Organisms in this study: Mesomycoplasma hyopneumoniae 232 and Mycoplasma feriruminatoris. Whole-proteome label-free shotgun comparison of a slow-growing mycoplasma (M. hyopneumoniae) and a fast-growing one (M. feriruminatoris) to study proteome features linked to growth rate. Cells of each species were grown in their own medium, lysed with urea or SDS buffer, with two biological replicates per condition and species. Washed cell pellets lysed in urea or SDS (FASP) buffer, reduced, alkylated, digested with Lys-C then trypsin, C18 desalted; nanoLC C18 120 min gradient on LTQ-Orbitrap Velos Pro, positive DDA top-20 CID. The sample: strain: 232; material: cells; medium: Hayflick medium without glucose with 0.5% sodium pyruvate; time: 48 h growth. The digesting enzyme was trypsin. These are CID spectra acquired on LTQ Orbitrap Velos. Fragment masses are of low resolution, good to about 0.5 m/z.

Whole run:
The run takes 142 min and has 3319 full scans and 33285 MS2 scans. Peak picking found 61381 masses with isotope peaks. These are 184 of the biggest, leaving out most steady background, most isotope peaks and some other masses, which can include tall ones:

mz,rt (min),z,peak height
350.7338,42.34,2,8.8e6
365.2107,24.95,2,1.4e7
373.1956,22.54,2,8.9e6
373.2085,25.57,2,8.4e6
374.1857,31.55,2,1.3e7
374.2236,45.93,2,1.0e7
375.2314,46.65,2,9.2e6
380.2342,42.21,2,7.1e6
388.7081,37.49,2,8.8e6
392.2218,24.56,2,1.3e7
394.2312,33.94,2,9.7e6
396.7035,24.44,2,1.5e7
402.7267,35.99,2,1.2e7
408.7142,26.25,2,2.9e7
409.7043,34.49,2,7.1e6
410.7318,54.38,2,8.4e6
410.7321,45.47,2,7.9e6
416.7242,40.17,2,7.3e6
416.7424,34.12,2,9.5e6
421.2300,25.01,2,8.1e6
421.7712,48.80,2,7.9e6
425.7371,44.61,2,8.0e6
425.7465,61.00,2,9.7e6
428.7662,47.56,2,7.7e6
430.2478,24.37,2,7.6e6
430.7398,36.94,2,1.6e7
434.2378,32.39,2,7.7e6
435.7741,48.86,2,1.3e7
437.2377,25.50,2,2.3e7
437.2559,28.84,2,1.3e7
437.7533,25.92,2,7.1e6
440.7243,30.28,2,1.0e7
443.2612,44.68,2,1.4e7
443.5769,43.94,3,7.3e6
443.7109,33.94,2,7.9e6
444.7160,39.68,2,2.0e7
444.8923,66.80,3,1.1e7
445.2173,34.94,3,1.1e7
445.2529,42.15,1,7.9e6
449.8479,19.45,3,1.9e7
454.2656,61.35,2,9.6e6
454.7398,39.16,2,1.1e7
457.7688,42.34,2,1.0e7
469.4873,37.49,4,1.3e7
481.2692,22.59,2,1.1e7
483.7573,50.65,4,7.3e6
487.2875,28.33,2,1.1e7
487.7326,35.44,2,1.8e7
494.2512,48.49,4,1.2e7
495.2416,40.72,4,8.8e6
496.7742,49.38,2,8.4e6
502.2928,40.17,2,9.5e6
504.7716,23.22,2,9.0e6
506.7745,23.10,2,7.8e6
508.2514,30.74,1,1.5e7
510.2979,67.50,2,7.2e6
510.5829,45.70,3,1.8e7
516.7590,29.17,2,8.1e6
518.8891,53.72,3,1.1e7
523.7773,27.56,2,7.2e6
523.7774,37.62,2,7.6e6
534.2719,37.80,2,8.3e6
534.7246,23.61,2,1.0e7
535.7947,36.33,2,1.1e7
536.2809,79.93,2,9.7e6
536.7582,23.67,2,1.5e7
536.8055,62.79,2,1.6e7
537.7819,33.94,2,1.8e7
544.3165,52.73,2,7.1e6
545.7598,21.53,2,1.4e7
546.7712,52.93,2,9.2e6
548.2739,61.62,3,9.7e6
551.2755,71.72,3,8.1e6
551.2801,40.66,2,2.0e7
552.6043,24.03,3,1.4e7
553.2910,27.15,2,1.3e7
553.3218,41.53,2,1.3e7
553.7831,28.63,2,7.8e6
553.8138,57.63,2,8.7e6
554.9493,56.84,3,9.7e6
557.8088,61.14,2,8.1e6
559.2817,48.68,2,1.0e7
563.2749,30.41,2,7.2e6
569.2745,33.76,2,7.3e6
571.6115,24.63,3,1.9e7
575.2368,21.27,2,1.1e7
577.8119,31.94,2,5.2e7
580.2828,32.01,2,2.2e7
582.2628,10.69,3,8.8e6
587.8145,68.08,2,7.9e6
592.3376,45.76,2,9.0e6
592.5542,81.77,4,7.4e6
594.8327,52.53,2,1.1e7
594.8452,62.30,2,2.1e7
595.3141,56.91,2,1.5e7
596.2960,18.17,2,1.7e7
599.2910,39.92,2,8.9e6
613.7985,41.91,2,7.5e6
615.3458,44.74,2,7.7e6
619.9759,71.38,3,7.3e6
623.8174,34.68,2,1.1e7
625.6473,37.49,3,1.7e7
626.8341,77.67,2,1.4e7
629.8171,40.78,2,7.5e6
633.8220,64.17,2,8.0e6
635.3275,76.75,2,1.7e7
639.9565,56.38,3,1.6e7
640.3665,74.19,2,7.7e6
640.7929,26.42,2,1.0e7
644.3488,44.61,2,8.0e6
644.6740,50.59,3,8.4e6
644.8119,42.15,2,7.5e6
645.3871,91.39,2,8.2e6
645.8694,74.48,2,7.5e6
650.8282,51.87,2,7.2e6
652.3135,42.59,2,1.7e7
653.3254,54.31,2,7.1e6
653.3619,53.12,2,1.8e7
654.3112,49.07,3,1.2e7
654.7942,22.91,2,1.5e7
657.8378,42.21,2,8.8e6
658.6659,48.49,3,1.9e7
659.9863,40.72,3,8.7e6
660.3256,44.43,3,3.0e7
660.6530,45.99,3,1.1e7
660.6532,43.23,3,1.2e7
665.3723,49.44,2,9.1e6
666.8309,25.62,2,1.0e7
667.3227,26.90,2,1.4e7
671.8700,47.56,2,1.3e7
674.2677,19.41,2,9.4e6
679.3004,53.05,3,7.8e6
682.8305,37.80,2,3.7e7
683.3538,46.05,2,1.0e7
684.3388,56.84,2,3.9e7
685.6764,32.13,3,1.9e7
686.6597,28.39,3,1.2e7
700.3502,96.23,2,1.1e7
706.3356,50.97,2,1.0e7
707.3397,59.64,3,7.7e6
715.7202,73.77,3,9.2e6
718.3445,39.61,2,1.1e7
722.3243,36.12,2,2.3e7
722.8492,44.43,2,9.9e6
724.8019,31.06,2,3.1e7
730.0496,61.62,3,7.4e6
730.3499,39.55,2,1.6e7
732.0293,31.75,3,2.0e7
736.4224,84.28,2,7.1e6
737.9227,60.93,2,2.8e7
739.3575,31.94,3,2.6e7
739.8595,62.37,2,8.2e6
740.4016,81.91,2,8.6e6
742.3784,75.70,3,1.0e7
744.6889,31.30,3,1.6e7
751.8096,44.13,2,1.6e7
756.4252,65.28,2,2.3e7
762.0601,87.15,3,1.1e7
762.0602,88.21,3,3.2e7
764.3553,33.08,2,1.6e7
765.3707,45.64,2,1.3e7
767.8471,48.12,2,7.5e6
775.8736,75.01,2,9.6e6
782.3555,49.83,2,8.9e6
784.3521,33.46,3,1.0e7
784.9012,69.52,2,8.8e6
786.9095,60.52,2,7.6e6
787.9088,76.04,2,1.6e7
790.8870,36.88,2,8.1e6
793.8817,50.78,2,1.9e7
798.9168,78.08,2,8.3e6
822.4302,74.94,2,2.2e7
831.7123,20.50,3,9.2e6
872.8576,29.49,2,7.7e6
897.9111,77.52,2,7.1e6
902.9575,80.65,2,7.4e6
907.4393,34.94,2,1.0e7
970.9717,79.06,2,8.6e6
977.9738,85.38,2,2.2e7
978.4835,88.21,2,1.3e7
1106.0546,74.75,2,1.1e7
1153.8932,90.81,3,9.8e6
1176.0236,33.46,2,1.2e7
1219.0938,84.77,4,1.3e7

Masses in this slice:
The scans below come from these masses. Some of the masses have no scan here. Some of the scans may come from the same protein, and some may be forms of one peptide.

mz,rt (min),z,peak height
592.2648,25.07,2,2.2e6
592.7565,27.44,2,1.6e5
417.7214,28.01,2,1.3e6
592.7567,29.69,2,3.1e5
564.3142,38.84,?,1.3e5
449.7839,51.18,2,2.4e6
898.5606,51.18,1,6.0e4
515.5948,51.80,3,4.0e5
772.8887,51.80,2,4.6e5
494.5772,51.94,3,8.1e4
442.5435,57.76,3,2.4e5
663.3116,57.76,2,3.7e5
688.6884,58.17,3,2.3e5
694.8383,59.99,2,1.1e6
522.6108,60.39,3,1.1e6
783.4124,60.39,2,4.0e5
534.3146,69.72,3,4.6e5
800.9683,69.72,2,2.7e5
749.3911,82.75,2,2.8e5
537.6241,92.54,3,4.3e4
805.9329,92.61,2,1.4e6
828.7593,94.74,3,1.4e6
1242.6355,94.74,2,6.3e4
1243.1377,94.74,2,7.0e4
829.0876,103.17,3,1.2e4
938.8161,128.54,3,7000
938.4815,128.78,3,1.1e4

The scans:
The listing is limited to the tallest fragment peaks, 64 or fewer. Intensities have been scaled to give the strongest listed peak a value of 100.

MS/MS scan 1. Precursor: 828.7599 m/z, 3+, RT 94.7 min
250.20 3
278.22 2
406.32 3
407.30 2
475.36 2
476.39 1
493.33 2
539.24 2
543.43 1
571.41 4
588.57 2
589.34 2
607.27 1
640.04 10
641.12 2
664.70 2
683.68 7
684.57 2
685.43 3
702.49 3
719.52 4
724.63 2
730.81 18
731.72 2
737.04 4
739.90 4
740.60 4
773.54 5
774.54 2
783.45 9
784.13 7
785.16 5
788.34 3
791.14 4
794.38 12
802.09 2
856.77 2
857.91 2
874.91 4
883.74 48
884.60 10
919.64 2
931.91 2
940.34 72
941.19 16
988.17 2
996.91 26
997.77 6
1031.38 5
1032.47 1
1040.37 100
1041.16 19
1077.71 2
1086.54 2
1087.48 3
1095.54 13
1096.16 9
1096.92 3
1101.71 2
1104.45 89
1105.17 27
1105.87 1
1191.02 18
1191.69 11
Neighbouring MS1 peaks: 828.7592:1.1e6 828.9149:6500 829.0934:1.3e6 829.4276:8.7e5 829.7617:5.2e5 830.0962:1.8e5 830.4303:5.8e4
Labelled peaks: y7 (773.54), y10 (1191.69), y11^2 (640.04), y12^2 (683.68), y13^2 (739.90), y16^2 (883.74), y17^2 (940.34), y18^2 (996.91), y19^2 (1040.37), y20^2 (1104.45), b2 (278.22), b3 (406.32), b6 (719.52), b15^2 (856.77), b20^2 (1105.17), b20-18^2 (1096.16), a2 (250.20), y20-17^2 or y20-18^2 (1095.54), y7 13C (774.54)
Potential peptides:
1. NYQSLLEASLSSDRFPVTSLEK (confidence 99%)

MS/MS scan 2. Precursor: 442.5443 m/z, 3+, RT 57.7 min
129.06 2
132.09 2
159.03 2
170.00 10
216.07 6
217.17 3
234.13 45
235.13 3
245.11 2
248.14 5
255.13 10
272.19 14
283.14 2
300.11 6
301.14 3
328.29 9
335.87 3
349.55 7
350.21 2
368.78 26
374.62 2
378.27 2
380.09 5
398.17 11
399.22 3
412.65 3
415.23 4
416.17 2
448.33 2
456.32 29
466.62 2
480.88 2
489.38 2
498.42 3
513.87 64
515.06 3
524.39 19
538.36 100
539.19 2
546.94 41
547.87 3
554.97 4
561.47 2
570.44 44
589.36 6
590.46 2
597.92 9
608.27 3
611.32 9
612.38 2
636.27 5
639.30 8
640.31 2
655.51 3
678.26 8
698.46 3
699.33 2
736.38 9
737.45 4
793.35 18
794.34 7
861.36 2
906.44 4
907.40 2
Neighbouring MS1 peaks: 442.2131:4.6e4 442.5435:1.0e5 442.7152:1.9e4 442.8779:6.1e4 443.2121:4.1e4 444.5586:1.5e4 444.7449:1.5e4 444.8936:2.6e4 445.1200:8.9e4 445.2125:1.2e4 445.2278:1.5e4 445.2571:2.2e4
Labelled peaks: y2 (234.13), y4 (448.33), y5 (611.32), y7^2 (456.32), y8^2 (513.87), y9^2 (570.44), b2 (300.11), b3 (415.23), b7^2 (489.38), b8^2 (546.94), y1-18 (129.06), a2 (272.19), b3 13C (416.17), y5 13C (612.38)
Potential peptides:
1. WIDYHYVDSK (confidence 99%)

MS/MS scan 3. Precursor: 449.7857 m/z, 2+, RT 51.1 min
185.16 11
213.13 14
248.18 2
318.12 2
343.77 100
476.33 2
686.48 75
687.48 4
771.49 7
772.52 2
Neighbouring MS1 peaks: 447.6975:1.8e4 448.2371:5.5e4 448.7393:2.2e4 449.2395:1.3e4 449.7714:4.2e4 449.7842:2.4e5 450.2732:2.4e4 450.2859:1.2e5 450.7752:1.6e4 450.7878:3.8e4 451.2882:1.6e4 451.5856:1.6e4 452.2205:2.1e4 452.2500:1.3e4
Labelled peaks: y2 (248.18), y4 (476.33), y6 (686.48), y6^2 (343.77), b2 (213.13), a2 (185.16), y6 13C (687.48)
Potential peptides:
1. LVPLVETK (confidence 90%)

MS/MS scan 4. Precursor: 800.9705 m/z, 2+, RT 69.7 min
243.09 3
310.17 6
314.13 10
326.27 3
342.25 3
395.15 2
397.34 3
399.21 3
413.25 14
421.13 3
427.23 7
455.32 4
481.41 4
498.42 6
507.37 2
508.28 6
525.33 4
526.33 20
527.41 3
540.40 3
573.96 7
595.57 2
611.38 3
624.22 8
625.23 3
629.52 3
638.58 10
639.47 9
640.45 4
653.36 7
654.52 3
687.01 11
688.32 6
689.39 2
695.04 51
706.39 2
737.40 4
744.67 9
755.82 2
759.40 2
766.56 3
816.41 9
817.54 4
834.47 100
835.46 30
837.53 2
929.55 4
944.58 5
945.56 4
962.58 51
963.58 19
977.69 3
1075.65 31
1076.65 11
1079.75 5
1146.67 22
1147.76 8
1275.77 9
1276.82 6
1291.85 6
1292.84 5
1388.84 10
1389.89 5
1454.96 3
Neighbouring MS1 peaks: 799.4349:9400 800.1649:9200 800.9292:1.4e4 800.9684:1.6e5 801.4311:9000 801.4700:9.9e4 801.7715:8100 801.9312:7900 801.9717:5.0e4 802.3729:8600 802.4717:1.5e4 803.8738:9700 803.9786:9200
Labelled peaks: y2 (310.17), y5 (624.22), y6 (737.40), y7 (834.47), y8 (962.58), y9 (1075.65), y10 (1146.67), y10^2 (573.96), y11 (1275.77), y11^2 (638.58), y12 (1388.84), y12^2 (695.04), y13^2 (744.67), b3 (326.27), b4 (455.32), b5 (526.33), b6 (639.47), b9 (977.69), b12 (1291.85), b13 (1454.96), y7-18 (816.41), y8-18 (944.58), b5-18 (508.28), a4 (427.23), a5 (498.42), a6 (611.38), b5 13C (527.41), y5 13C (625.23), b6 13C (640.45), y7 13C (835.46), y8 13C (963.58), y9 13C (1076.65), y10 13C (1147.76), y11 13C (1276.82), b12 13C (1292.84), y12 13C (1389.89)
Potential peptides:
1. IVLEAIKPLGQEYK (confidence 99%)

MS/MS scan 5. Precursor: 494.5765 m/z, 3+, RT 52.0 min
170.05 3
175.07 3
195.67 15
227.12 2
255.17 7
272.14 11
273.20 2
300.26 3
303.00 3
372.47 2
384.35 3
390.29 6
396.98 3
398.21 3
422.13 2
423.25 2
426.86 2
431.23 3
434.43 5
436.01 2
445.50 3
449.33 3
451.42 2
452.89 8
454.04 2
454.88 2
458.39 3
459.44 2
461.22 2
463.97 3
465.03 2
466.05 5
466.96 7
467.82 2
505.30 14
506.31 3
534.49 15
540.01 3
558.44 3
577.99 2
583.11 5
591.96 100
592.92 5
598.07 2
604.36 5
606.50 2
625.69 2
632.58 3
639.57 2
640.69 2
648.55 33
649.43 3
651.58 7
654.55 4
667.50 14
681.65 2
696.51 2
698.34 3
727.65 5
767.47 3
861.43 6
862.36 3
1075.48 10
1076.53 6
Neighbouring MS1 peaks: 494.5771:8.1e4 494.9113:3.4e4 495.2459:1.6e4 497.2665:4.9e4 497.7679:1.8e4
Compared with scan 2, the neutral mass is about 156.10 Da heavier. Recurring here: that scan's b2. Shifted by that mass, divided by the ion's charge: scan 2's y2 to 390.29 (y3 here), y4 to 604.36 (y5 here), y5 to 767.47 (y6 here), y7^2 to 534.49 (y8^2 here), y8^2 to 591.96 (y9^2 here).
Labelled peaks: y1 (175.07), y3 (390.29), y3^2 (195.67), y4 (505.30), y5 (604.36), y6 (767.47), y6^2 (384.35), y7^2 (452.89), y8^2 (534.49), y9^2 (591.96), y10^2 (648.55), b2 (300.26), b10^2 (654.55), a2 (272.14), y4 13C (506.31)
Potential peptides:
1. WIDYHYVDSKR (confidence 99%)

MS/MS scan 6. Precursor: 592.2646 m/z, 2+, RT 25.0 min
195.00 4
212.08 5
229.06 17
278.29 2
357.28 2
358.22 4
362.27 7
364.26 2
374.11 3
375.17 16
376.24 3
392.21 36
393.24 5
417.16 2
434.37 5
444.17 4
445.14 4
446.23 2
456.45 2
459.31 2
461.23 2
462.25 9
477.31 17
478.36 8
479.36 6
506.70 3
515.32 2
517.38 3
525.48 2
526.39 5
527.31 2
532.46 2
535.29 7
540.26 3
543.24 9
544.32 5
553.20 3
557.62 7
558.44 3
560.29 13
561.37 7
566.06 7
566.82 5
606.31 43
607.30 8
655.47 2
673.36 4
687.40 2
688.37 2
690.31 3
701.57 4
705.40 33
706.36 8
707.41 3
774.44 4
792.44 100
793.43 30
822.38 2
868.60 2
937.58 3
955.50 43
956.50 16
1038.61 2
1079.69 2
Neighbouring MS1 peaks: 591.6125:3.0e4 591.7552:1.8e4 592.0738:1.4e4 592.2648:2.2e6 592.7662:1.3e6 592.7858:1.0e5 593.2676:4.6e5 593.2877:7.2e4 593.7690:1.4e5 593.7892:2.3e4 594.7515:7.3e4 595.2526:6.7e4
Labelled peaks: y3 (362.27), y4 (477.31), y5 (606.31), y6 (705.40), y7 (792.44), y8 (955.50), y9^2 (535.29), b2 (229.06), b3 (392.21), b7 (822.38), y4-18 (459.31), y6-18 (687.40), y7-18 (774.44), y8-18 (937.58), b2-17 (212.08), b3-18 (374.11), b3-17 (375.17), b4-18 (461.23), b4-17 (462.25), b5-18 (560.29), b6-17 (690.31), a3 (364.26), b3-17 13C (376.24), b3 13C (393.24), y5 13C (607.30), y6 13C (706.36), y7 13C (793.43), y8 13C (956.50)
Potential peptides:
1. NNYSVEDSQK (confidence 99%)

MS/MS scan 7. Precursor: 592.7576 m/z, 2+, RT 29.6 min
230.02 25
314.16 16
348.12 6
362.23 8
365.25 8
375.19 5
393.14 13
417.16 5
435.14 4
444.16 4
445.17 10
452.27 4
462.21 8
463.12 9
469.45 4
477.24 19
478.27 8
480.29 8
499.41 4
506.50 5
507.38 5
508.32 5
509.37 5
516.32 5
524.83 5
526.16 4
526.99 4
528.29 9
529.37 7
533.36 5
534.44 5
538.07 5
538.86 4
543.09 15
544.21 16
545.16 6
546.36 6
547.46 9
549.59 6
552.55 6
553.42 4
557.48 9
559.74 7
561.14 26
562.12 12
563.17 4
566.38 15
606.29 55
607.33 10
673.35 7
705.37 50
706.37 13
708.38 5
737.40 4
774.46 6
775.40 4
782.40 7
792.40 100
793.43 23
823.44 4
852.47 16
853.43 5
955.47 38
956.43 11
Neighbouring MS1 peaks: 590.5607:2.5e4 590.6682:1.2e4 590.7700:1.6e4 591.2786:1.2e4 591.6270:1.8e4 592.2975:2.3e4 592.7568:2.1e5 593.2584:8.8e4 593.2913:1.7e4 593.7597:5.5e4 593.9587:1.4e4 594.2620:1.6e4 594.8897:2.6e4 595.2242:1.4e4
Compared with scan 6, the neutral mass is about 0.99 Da heavier. Recurring here: scan 6's y3, y4, y5, y6, y7 and y8.
Labelled peaks: y3 (362.23), y4 (477.24), y5 (606.29), y6 (705.37), y7 (792.40), y8 (955.47), b2 (230.02), b3 (393.14), b4 (480.29), b6 (708.38), b7 (823.44), y7-18 (774.46), b3-18 (375.19), b4-18 (462.21), b4-17 (463.12), a3 (365.25), a4 (452.27), y5 13C (607.33), y6 13C (706.37), y7 13C (793.43), y8 13C (956.43)
Potential peptides:
1. NN(deam)YSVEDSQK (confidence 60%)
2. N(deam)NYSVEDSQK (confidence 40%)
These differ only in where the modification sits.

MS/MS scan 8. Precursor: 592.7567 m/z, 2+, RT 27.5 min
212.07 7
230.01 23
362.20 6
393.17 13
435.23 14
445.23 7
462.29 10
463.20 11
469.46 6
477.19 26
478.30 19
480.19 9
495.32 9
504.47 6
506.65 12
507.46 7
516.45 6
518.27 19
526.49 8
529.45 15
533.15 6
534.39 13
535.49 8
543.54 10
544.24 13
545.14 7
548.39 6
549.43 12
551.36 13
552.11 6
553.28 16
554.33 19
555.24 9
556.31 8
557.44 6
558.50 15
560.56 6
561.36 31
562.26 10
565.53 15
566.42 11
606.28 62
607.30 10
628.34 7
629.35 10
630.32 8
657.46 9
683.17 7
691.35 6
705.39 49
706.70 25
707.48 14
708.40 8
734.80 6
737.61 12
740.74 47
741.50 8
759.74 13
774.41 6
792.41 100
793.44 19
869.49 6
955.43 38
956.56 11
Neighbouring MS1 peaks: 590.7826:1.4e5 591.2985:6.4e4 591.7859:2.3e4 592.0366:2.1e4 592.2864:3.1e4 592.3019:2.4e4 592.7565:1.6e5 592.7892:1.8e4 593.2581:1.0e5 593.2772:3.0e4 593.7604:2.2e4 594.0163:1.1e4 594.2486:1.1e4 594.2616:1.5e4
Compared with scan 6, this peptide measures about 0.98 Da heavier. Recurring here: scan 6's y3, y4, y5, y6, y7 and y8.
Labelled peaks: y3 (362.20), y4 (477.19), y5 (606.28), y6 (705.39), y7 (792.41), y8 (955.43), b2 (230.01), b3 (393.17), b4 (480.19), y7-18 (774.41), b2-18 (212.07), b4-17 (463.20), b6-17 (691.35), y5 13C (607.30), y7 13C (793.44), y8 13C (956.56)
Potential peptides:
1. NN(deam)YSVEDSQK (confidence 65%)
2. N(deam)NYSVEDSQK (confidence 30%)
These differ only in where the modification sits.

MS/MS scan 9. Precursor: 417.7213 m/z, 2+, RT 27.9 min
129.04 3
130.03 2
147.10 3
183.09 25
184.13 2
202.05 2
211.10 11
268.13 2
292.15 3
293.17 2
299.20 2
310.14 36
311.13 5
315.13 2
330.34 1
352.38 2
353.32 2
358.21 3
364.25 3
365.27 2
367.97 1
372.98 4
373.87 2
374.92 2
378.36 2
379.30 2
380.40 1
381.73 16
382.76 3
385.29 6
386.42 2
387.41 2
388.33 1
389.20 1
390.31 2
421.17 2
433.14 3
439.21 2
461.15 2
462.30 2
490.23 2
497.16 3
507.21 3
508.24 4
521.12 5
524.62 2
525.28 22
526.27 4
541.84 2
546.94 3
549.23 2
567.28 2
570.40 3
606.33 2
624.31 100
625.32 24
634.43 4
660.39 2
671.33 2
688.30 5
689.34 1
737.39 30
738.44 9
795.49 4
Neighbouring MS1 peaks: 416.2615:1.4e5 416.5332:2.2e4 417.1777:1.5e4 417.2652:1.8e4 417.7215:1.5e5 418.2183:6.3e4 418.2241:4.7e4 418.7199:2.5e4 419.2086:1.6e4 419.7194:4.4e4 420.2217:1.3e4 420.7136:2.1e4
Against scan 4, this peptide measures about 766.50 Da lighter. The peaks in common include that scan's y2, y5 and y6. Shifted by that mass: that scan's b9 to 211.10 (b2 here), b12 to 525.28 (b5 here), b13 to 688.30 (b6 here).
Labelled peaks: y1 (147.10), y2 (310.14), y5 (624.31), y6 (737.39), b2 (211.10), b5 (525.28), b6 (688.30), y1-18 (129.04), y2-18 (292.15), y3-18 (421.17), b5-18 (507.21), b5-17 (508.24), a2 (183.09), b5 13C (526.27), y5 13C (625.32), b6 13C (689.34), y6 13C (738.44)
Potential peptides:
1. PLGQEYK (confidence 99%)

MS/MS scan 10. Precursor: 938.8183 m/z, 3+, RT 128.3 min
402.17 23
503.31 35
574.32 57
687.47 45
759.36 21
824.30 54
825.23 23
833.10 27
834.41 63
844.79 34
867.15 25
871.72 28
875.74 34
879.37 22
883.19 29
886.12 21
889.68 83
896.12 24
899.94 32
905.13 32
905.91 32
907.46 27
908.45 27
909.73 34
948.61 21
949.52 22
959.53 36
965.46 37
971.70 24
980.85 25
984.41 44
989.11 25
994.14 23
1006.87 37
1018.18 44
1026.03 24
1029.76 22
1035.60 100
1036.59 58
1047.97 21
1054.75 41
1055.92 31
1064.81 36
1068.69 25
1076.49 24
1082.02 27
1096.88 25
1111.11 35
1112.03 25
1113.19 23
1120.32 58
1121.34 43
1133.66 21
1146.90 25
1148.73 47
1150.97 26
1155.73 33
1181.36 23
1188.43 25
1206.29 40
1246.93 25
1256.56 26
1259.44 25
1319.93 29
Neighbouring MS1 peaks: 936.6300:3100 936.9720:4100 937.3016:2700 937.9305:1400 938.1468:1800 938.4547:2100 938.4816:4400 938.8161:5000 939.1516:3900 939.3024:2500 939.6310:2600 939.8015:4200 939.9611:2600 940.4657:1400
Labelled peaks: y4 (503.31), y5 (574.32), y6 (687.47), y7 (834.41), y8 (948.61), y9 (1035.60), y10 (1148.73), y21^2 (1256.56), b14^2 (833.10), b15^2 (889.68), b19^2 (1120.32), b20^2 (1155.73), b21^2 (1206.29), b23^2 (1319.93), b8-17 (949.52), y3 or a4 (402.17), y9 13C (1036.59)
Potential peptides:
1. QGDENFKFEILSQQISNFIATVQR selected as M+2 (confidence 90%)

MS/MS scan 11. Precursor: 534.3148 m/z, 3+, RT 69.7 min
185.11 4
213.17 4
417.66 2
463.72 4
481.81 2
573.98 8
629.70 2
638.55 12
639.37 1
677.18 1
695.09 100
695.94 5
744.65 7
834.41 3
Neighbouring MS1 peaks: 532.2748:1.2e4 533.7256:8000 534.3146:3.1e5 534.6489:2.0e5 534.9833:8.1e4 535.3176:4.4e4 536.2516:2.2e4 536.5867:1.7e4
Same neutral mass as scan 4, in a different charge state and at about the same time. Shared peaks include scan 4's y7, y10^2, y11^2, y12^2 and y13^2.
Labelled peaks: y7 (834.41), y10^2 (573.98), y11^2 (638.55), y12^2 (695.09), y12^3 (463.72), y13^2 (744.65), b2 (213.17), a2 (185.11)
Potential peptides:
1. IVLEAIKPLGQEYK (confidence 90%)

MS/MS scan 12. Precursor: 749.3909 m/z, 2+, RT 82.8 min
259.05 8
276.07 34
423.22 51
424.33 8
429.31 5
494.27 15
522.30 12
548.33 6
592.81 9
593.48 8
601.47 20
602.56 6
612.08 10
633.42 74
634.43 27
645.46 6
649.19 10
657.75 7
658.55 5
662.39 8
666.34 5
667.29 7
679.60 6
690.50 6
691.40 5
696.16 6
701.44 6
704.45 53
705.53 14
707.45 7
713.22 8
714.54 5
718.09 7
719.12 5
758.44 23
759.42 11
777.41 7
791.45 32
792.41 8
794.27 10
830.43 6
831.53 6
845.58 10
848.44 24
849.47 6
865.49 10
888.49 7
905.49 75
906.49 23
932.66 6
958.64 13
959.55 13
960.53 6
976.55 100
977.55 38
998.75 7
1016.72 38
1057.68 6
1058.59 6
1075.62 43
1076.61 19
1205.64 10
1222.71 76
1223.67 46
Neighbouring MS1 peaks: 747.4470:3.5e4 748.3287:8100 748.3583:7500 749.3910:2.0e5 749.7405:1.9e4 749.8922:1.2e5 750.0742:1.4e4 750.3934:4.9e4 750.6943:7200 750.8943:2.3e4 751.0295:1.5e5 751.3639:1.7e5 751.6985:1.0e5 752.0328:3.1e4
Labelled peaks: y5 (633.42), y6 (704.45), y7 (791.45), y8 (905.49), y9 (976.55), y10 (1075.62), y11 (1222.71), y11^2 (612.08), b4 (522.30), b5 (593.48), b6 (707.45), b8 (865.49), y8-17 (888.49), y9-17 (959.55), b2-17 (259.05), b6-17 (690.50), b7-17 (777.41), b8-17 (848.44), a4 (494.27), y2 or b2 (276.07), y3 or b3 (423.22), b11-17 or y11-17 (1205.64), y5 13C (634.43), y6 13C (705.53), y7 13C (792.41), b8-17 13C (849.47), y8 13C (906.49), y9-17 13C (960.53), y9 13C (977.55), y10 13C (1076.61), y11 13C (1223.67)
Potential peptides:
1. FQFVANSAPIFEK (confidence 99%)

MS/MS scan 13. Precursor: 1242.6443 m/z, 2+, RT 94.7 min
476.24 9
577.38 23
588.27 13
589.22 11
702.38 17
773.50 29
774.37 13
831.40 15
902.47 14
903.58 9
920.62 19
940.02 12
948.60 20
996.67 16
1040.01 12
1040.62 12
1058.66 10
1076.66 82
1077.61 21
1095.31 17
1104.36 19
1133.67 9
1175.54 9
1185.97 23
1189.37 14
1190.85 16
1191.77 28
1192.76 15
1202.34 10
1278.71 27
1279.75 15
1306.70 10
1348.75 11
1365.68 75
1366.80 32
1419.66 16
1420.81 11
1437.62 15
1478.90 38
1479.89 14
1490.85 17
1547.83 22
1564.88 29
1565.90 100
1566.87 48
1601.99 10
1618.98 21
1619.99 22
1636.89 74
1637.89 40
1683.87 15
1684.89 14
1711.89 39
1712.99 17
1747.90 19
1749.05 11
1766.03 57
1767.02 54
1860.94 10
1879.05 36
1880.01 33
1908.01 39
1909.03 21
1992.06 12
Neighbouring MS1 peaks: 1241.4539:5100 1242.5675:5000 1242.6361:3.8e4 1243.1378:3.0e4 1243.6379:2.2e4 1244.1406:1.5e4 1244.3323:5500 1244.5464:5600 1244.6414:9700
Same neutral mass as scan 1, at another charge and at about the same time. Recurring here: that scan's y7, y10, y17^2 and y20^2.
Labelled peaks: y5 (577.38), y7 (773.50), y8 (920.62), y9 (1076.66), y10 (1191.77), y11 (1278.71), y12 (1365.68), y13 (1478.90), y14 (1565.90), y15 (1636.89), y16 (1766.03), y17 (1879.05), y17^2 (940.02), y20^2 (1104.36), y21^2 (1185.97), b14 (1564.88), b15 (1711.89), b17 (1908.01), y9-18 (1058.66), y12-17 (1348.75), y15-18 (1618.98), y16-18 (1747.90), y20-18^2 (1095.31), b5-18 (588.27), b6-17 (702.38), b7-17 (831.40), b8-17 (902.47), a15 (1683.87), b4-17 or y4 (476.24), b14-17 or y14-18 (1547.83), y18 or b18-17 (1992.06), y7 13C (774.37), y9 13C (1077.61), y10 13C (1192.76), y11 13C (1279.75), y12 13C (1366.80), y13 13C (1479.89), y14 13C (1566.87), y15-18 13C (1619.99), y15 13C (1637.89), b15 13C (1712.99), y16-18 13C (1749.05), y16 13C (1767.02), y17 13C (1880.01), b17 13C (1909.03)
Potential peptides:
1. NYQSLLEASLSSDRFPVTSLEK (confidence 90%)

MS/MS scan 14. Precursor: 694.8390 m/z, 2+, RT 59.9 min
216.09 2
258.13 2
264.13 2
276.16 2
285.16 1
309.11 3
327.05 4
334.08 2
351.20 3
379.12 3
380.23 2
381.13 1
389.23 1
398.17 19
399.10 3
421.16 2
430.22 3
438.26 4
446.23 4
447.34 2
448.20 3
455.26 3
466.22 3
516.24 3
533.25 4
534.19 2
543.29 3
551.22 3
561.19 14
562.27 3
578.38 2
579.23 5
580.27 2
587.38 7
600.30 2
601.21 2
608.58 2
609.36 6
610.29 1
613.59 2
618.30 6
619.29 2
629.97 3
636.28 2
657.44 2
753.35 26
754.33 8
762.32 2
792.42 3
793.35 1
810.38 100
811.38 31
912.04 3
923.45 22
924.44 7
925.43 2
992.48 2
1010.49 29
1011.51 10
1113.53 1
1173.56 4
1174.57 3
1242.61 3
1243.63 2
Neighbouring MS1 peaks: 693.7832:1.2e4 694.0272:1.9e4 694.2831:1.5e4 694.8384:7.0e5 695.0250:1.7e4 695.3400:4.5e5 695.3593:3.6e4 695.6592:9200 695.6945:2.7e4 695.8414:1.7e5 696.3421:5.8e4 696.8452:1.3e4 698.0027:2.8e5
Labelled peaks: y2 (276.16), y3 (389.23), y4 (446.23), y5 (609.36), y7 (753.35), y8 (810.38), y9 (923.45), y10 (1010.49), y11 (1173.56), y11^2 (587.38), b3 (216.09), b4 (379.12), b5 (466.22), b6 (579.23), b7 (636.28), b12 (1113.53), b13 (1242.61), y8-18 (792.42), y10-18 (992.48), b5-18 (448.20), b6-18 (561.19), b7-18 (618.30), b9-18 (762.32), a4 (351.20), a5 (438.26), a6 (551.22), b6 13C (580.27), y5 13C (610.29), b7-18 13C (619.29), y7 13C (754.33), y8 13C (811.38), y9 13C (924.44), y10 13C (1011.51), y11 13C (1174.57), b13 13C (1243.63)
Potential peptides:
1. SGAYSIGGSYGLEK (confidence 99%)

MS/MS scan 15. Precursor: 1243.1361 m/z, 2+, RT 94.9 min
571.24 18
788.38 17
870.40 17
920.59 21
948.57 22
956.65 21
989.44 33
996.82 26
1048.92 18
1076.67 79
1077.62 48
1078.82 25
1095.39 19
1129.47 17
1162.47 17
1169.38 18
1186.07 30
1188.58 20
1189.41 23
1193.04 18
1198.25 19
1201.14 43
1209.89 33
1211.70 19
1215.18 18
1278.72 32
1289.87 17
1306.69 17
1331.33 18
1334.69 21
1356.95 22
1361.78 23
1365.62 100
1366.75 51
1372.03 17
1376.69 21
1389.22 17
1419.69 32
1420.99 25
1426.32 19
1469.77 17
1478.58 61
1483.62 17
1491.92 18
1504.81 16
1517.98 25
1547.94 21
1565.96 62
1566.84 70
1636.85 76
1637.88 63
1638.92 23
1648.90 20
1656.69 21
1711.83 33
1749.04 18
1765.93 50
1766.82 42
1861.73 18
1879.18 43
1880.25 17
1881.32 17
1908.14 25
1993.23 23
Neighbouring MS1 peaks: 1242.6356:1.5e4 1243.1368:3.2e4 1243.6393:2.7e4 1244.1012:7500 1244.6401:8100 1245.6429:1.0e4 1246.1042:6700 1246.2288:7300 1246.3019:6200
Labelled peaks: y8 (920.59), y9 (1076.67), y11 (1278.72), y12 (1365.62), y13 (1478.58), y14 (1565.96), y15 (1636.85), y16 (1765.93), y17 (1879.18), y18^2 (996.82), b15 (1711.83), b17 (1908.14), b9-17 (989.44), b11-18 (1188.58), y14-18 or b14-17 (1547.94), y9 13C (1077.62), y12 13C (1366.75), y14 13C (1566.84), y15 13C (1637.88), y16 13C (1766.82), y17 13C (1880.25)
Potential peptides:
1. NYQSLLEASLSSDRFPVTSLEK selected as M+1 (confidence 99%)

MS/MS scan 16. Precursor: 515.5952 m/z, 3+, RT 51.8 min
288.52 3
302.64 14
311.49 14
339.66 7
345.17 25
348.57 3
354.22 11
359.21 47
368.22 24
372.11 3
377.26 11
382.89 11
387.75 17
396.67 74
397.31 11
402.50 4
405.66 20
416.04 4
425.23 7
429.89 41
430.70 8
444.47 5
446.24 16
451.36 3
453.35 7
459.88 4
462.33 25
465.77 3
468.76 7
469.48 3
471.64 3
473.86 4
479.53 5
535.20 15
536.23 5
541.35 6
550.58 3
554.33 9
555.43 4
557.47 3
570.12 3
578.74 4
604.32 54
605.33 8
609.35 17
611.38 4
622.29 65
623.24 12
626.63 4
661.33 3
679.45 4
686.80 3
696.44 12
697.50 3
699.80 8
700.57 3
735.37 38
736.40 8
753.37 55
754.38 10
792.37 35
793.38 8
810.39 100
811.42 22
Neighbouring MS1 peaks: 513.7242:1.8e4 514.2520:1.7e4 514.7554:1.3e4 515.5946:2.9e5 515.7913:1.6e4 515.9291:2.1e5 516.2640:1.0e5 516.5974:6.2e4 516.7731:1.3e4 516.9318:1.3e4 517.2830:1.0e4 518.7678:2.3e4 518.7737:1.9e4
Relative to scan 14, this peptide measures about 156.10 Da heavier. Shared peaks include scan 14's y4, y5, y7 and y8. Moved by the same mass: scan 14's b4 to 535.20 (b5 here), b5 to 622.29 (b6 here), b6 to 735.37 (b7 here), b7 to 792.37 (b8 here).
Labelled peaks: y4 (446.24), y5 (609.35), y6 (696.44), y7 (753.37), y7^2 (377.26), y8 (810.39), y8^2 (405.66), y9^2 (462.33), b5 (535.20), b6 (622.29), b7 (735.37), b8 (792.37), b8^2 (396.67), b9^2 (425.23), b10^2 (468.76), b14^2 (699.80), b4-18 (354.22), b6-18 (604.32), b7-18^2 (359.21), b8-18^2 (387.75), b7^2 or y7-18^2 (368.22), b5 13C (536.23), b6-18 13C (605.33), b6 13C (623.24), y6 13C (697.50), b7 13C (736.40), y7 13C (754.38), y8 13C (811.42)
Potential peptides:
1. RSGAYSIGGSYGLEK (confidence 99%)

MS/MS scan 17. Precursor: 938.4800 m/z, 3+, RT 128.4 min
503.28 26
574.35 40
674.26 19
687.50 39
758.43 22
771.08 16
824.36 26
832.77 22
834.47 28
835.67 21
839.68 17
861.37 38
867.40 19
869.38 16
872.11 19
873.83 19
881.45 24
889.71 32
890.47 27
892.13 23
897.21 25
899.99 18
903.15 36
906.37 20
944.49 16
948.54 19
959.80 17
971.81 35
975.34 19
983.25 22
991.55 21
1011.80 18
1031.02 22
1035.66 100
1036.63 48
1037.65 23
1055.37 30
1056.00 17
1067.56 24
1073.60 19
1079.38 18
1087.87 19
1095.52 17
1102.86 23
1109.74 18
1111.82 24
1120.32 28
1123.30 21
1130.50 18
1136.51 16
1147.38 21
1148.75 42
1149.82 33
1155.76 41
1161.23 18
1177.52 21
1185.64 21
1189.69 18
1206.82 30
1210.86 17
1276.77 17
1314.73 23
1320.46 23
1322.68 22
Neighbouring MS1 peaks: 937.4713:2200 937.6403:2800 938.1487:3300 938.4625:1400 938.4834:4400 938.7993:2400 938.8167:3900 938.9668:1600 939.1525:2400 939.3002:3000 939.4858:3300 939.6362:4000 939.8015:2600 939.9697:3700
Labelled peaks: y4 (503.28), y5 (574.35), y6 (687.50), y7 (834.47), y8 (948.54), y9 (1035.66), y10 (1148.75), y11 (1276.77), b9 (1095.52), b15^2 (889.71), b19^2 (1120.32), b20^2 (1155.76), b6-17 (674.26), y9 13C (1036.63), y10 13C (1149.82)
Potential peptides:
1. QGDENFKFEILSQQISNFIATVQR selected as M+1 (confidence 80%)

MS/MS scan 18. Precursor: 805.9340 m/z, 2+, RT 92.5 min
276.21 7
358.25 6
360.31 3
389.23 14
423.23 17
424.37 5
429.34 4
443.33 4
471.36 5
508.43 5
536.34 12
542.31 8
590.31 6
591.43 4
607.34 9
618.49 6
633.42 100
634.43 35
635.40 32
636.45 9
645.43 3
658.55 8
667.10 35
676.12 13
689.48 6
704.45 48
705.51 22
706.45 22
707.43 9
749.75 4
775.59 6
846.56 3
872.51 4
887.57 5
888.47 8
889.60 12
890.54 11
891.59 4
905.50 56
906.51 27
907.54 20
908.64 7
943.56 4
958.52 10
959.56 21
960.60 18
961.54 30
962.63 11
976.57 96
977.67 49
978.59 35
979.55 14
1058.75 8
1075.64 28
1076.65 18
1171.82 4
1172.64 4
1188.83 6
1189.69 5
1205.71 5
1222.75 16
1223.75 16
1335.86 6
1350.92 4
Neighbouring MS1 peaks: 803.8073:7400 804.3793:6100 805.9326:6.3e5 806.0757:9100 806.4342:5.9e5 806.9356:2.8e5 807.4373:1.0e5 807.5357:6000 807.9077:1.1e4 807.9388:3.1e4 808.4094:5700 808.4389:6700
Against scan 12, the neutral mass is about 113.09 Da heavier. Shared peaks include scan 12's y5, y6, y8, y9 and y11. Moved by the same mass: that scan's b5 to 706.45 (b6 here).
Labelled peaks: y2 (276.21), y3 (423.23), y5 (633.42), y6 (704.45), y8 (905.50), y9 (976.57), y11 (1222.75), y12^2 (676.12), b3 (389.23), b6 (706.45), b8 (907.54), b11 (1188.83), b12 (1335.86), y8-18 (887.57), y8-17 (888.47), y9-18 (958.52), y9-17 (959.56), y11-17 (1205.71), y12-18^2 (667.10), b5-17 (618.49), b6-17 (689.48), b8-18 (889.60), b9-17 (961.54), a4 (508.43), a5 (607.34), b4 or y4 (536.34), y10 or b10 (1075.64), y3 13C (424.37), y5 13C (634.43), y6 13C (705.51), b6 13C (707.43), y8 13C (906.51), b8 13C (908.64), b9-17 13C (962.63), y9 13C (977.67), b11 13C (1189.69)
Potential peptides:
1. LFQFVANSAPIFEK (confidence 99%)

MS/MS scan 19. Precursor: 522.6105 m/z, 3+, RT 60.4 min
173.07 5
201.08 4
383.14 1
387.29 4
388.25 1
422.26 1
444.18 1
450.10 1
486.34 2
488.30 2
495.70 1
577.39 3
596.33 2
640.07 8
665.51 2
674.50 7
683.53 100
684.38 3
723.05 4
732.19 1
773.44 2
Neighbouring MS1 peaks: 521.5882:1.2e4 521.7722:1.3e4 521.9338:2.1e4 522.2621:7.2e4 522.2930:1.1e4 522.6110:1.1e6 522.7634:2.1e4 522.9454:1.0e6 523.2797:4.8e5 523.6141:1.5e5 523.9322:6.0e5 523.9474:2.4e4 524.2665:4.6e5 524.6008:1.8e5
Compared with scan 1, this peptide measures about 918.45 Da lighter. Shared peaks include scan 1's y7, y11^2 and y12^2.
Labelled peaks: y5 (577.39), y7 (773.44), y7^2 (387.29), y10^2 (596.33), y11^2 (640.07), y12^2 (683.53), b2 (201.08), y12-18^2 (674.50), a2 (173.07)
Potential peptides:
1. SLSSDRFPVTSLEK (confidence 90%)

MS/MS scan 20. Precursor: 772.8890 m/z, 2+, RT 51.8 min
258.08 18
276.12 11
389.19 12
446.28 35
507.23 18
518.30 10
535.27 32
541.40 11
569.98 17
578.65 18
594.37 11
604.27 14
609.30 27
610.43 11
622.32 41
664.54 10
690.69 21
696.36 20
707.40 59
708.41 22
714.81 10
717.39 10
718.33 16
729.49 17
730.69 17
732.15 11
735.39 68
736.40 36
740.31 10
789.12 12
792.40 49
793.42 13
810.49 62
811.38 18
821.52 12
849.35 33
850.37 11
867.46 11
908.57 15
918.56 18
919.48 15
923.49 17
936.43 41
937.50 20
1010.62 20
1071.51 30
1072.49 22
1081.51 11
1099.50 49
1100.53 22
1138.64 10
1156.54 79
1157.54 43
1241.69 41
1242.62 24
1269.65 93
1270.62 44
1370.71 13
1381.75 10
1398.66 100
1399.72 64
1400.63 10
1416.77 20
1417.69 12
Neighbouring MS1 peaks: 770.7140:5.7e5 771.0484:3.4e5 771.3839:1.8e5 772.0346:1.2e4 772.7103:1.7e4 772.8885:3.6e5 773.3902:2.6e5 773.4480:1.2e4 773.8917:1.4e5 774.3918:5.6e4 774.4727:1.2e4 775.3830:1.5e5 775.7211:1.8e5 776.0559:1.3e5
The same neutral mass as scan 16, at another charge and at about the same time. Recurring here: scan 16's b5, b6, b7, b8, y4, y5, y6 and y8.
Labelled peaks: y2 (276.12), y3 (389.19), y4 (446.28), y5 (609.30), y6 (696.36), y8 (810.49), y9 (923.49), y10 (1010.62), b5 (535.27), b6 (622.32), b7 (735.39), b8 (792.40), b9 (849.35), b10 (936.43), b11 (1099.50), b12 (1156.54), b13 (1269.65), b14 (1398.66), y2-18 (258.08), b5-17 (518.30), b6-18 (604.27), b7-18 (717.39), b7-17 (718.33), b11-18 (1081.51), a5 (507.23), a6 (594.37), a11 (1071.51), a14 or y14-18 (1370.71), y5 13C (610.43), b7 13C (736.40), b8 13C (793.42), y8 13C (811.38), b9 13C (850.37), b10 13C (937.50), b11 13C (1100.53), b12 13C (1157.54), b13 13C (1270.62), b14 13C (1399.72)
Potential peptides:
1. RSGAYSIGGSYGLEK (confidence 99%)

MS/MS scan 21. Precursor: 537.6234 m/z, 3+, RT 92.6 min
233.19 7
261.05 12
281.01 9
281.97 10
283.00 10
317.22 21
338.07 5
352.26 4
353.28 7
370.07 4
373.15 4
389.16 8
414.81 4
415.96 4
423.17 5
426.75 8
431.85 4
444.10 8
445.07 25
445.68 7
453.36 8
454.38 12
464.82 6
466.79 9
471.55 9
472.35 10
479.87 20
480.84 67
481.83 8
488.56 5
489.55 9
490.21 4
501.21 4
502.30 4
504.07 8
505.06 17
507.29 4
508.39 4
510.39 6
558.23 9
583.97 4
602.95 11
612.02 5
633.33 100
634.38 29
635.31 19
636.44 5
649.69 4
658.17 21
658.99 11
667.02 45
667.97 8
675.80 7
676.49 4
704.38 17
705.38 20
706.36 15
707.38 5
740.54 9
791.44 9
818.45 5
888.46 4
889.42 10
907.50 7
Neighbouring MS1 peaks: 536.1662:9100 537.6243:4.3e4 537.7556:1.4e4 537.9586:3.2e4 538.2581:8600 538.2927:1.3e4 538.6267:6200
The same neutral mass as scan 18, in a different charge state and at about the same time. Shared peaks include that scan's b3, b8, y3, y5, y6 and y12^2.
Labelled peaks: y3 (423.17), y5 (633.33), y5^2 (317.22), y6 (704.38), y7 (791.44), y8^2 (453.36), y11^2 (612.02), y12^2 (675.80), b2 (261.05), b3 (389.16), b8 (907.50), b8^2 (454.38), y8-17 (888.46), y9-18^2 (479.87), y11-18^2 (602.95), y12-18^2 (667.02), y13-18^2 (740.54), b8-18 (889.42), b9-18^2 (480.84), a2 (233.19), y5 13C (634.38)
Potential peptides:
1. LFQFVANSAPIFEK (confidence 99%)

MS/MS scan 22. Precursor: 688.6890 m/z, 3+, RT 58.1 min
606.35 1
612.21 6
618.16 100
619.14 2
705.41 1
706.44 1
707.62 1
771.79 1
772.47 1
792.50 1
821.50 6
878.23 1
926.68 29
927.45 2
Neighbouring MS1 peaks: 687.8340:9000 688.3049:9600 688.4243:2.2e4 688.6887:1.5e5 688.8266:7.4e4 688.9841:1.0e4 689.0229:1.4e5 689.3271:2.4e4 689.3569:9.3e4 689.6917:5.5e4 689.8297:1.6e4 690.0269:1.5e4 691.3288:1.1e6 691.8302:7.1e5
Labelled peaks: y14^2 (821.50), y16^2 (926.68), y16^3 (618.16)
Potential peptides:
1. LVPLVETKN(deam)NYSVEDSQK (confidence 45%)
2. LVPLVETKNN(deam)YSVEDSQK (confidence 40%)
These differ only in where the modification sits.

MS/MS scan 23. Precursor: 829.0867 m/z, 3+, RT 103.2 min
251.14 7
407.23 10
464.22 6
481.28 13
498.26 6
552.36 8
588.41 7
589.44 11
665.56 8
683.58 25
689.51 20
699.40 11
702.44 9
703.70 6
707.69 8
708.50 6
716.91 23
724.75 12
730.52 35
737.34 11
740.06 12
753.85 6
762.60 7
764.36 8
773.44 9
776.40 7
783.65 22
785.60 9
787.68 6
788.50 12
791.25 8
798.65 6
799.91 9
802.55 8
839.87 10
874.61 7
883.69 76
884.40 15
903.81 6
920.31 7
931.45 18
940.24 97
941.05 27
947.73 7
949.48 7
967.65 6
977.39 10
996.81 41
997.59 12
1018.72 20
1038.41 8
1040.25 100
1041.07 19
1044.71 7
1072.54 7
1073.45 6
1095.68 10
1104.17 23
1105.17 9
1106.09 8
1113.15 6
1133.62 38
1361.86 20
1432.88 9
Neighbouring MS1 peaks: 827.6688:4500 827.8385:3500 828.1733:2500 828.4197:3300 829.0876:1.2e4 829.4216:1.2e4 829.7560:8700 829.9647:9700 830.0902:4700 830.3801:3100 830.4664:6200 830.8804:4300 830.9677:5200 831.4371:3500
Against scan 13, this peptide measures about 0.96 Da heavier. The peaks in common include that scan's y7, y17^2 and y20^2.
Labelled peaks: y7 (773.44), y12^2 (683.58), y13^2 (740.06), y16^2 (883.69), y17^2 (940.24), y18^2 (996.81), y19^2 (1040.25), y20^2 (1104.17), b3 (407.23), y16-18^2 (874.61), b6-18 (702.44), a2 (251.14), y16^3 or b5-18 (589.44), y14^2 or b14^2 (783.65)
Potential peptides:
1. N(deam)YQSLLEASLSSDRFPVTSLEK (confidence 85%)
2. NYQ(deam)SLLEASLSSDRFPVTSLEK (confidence 5%)
3. NYQSLLEASLSSDRFPVTSLEK selected as M+1 (confidence 5%)

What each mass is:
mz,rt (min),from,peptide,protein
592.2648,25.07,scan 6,NNYSVEDSQK,pepF
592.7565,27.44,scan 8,NN(deam)YSVEDSQK (site uncertain),pepF
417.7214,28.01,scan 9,PLGQEYK,pepF
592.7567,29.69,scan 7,NN(deam)YSVEDSQK (site uncertain),pepF
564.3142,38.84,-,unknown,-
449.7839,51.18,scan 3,LVPLVETK,pepF
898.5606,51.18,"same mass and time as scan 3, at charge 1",LVPLVETK,pepF
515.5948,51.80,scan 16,RSGAYSIGGSYGLEK,pepF
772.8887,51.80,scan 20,RSGAYSIGGSYGLEK,pepF
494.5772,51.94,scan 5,WIDYHYVDSKR,pepF
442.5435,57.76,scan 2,WIDYHYVDSK,pepF
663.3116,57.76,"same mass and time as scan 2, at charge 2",WIDYHYVDSK,pepF
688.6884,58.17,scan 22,LVPLVETKN(deam)NYSVEDSQK (site uncertain),pepF
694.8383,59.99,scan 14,SGAYSIGGSYGLEK,pepF
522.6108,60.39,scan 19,SLSSDRFPVTSLEK,pepF
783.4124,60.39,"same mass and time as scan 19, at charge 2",SLSSDRFPVTSLEK,pepF
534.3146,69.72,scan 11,IVLEAIKPLGQEYK,pepF
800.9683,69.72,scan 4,IVLEAIKPLGQEYK,pepF
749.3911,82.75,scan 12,FQFVANSAPIFEK,pepF
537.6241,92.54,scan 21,LFQFVANSAPIFEK,pepF
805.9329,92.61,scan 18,LFQFVANSAPIFEK,pepF
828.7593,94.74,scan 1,NYQSLLEASLSSDRFPVTSLEK,pepF
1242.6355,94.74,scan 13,NYQSLLEASLSSDRFPVTSLEK,pepF
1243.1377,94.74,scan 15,NYQSLLEASLSSDRFPVTSLEK selected as M+1,pepF
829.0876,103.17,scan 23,N(deam)YQSLLEASLSSDRFPVTSLEK (modification uncertain),pepF
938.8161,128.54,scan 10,QGDENFKFEILSQQISNFIATVQR selected as M+2,pepF
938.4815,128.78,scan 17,QGDENFKFEILSQQISNFIATVQR selected as M+1 (uncertain),"pepF, if the peptide is right"

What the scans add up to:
- Scans 1, 2, 3, 4, 5, 6, 7, 8, 9, 10, 11, 12, 13, 14, 15, 16, 18, 19, 20, 21, 22 and 23: 14 peptides of Oligopeptidase F (pepF, Q600D5, Mesomycoplasma hyopneumoniae). These scans cover residues 246-281, 304-335, 346-370 and 435-458 of its 607 residues. Scan 17 may belong here too.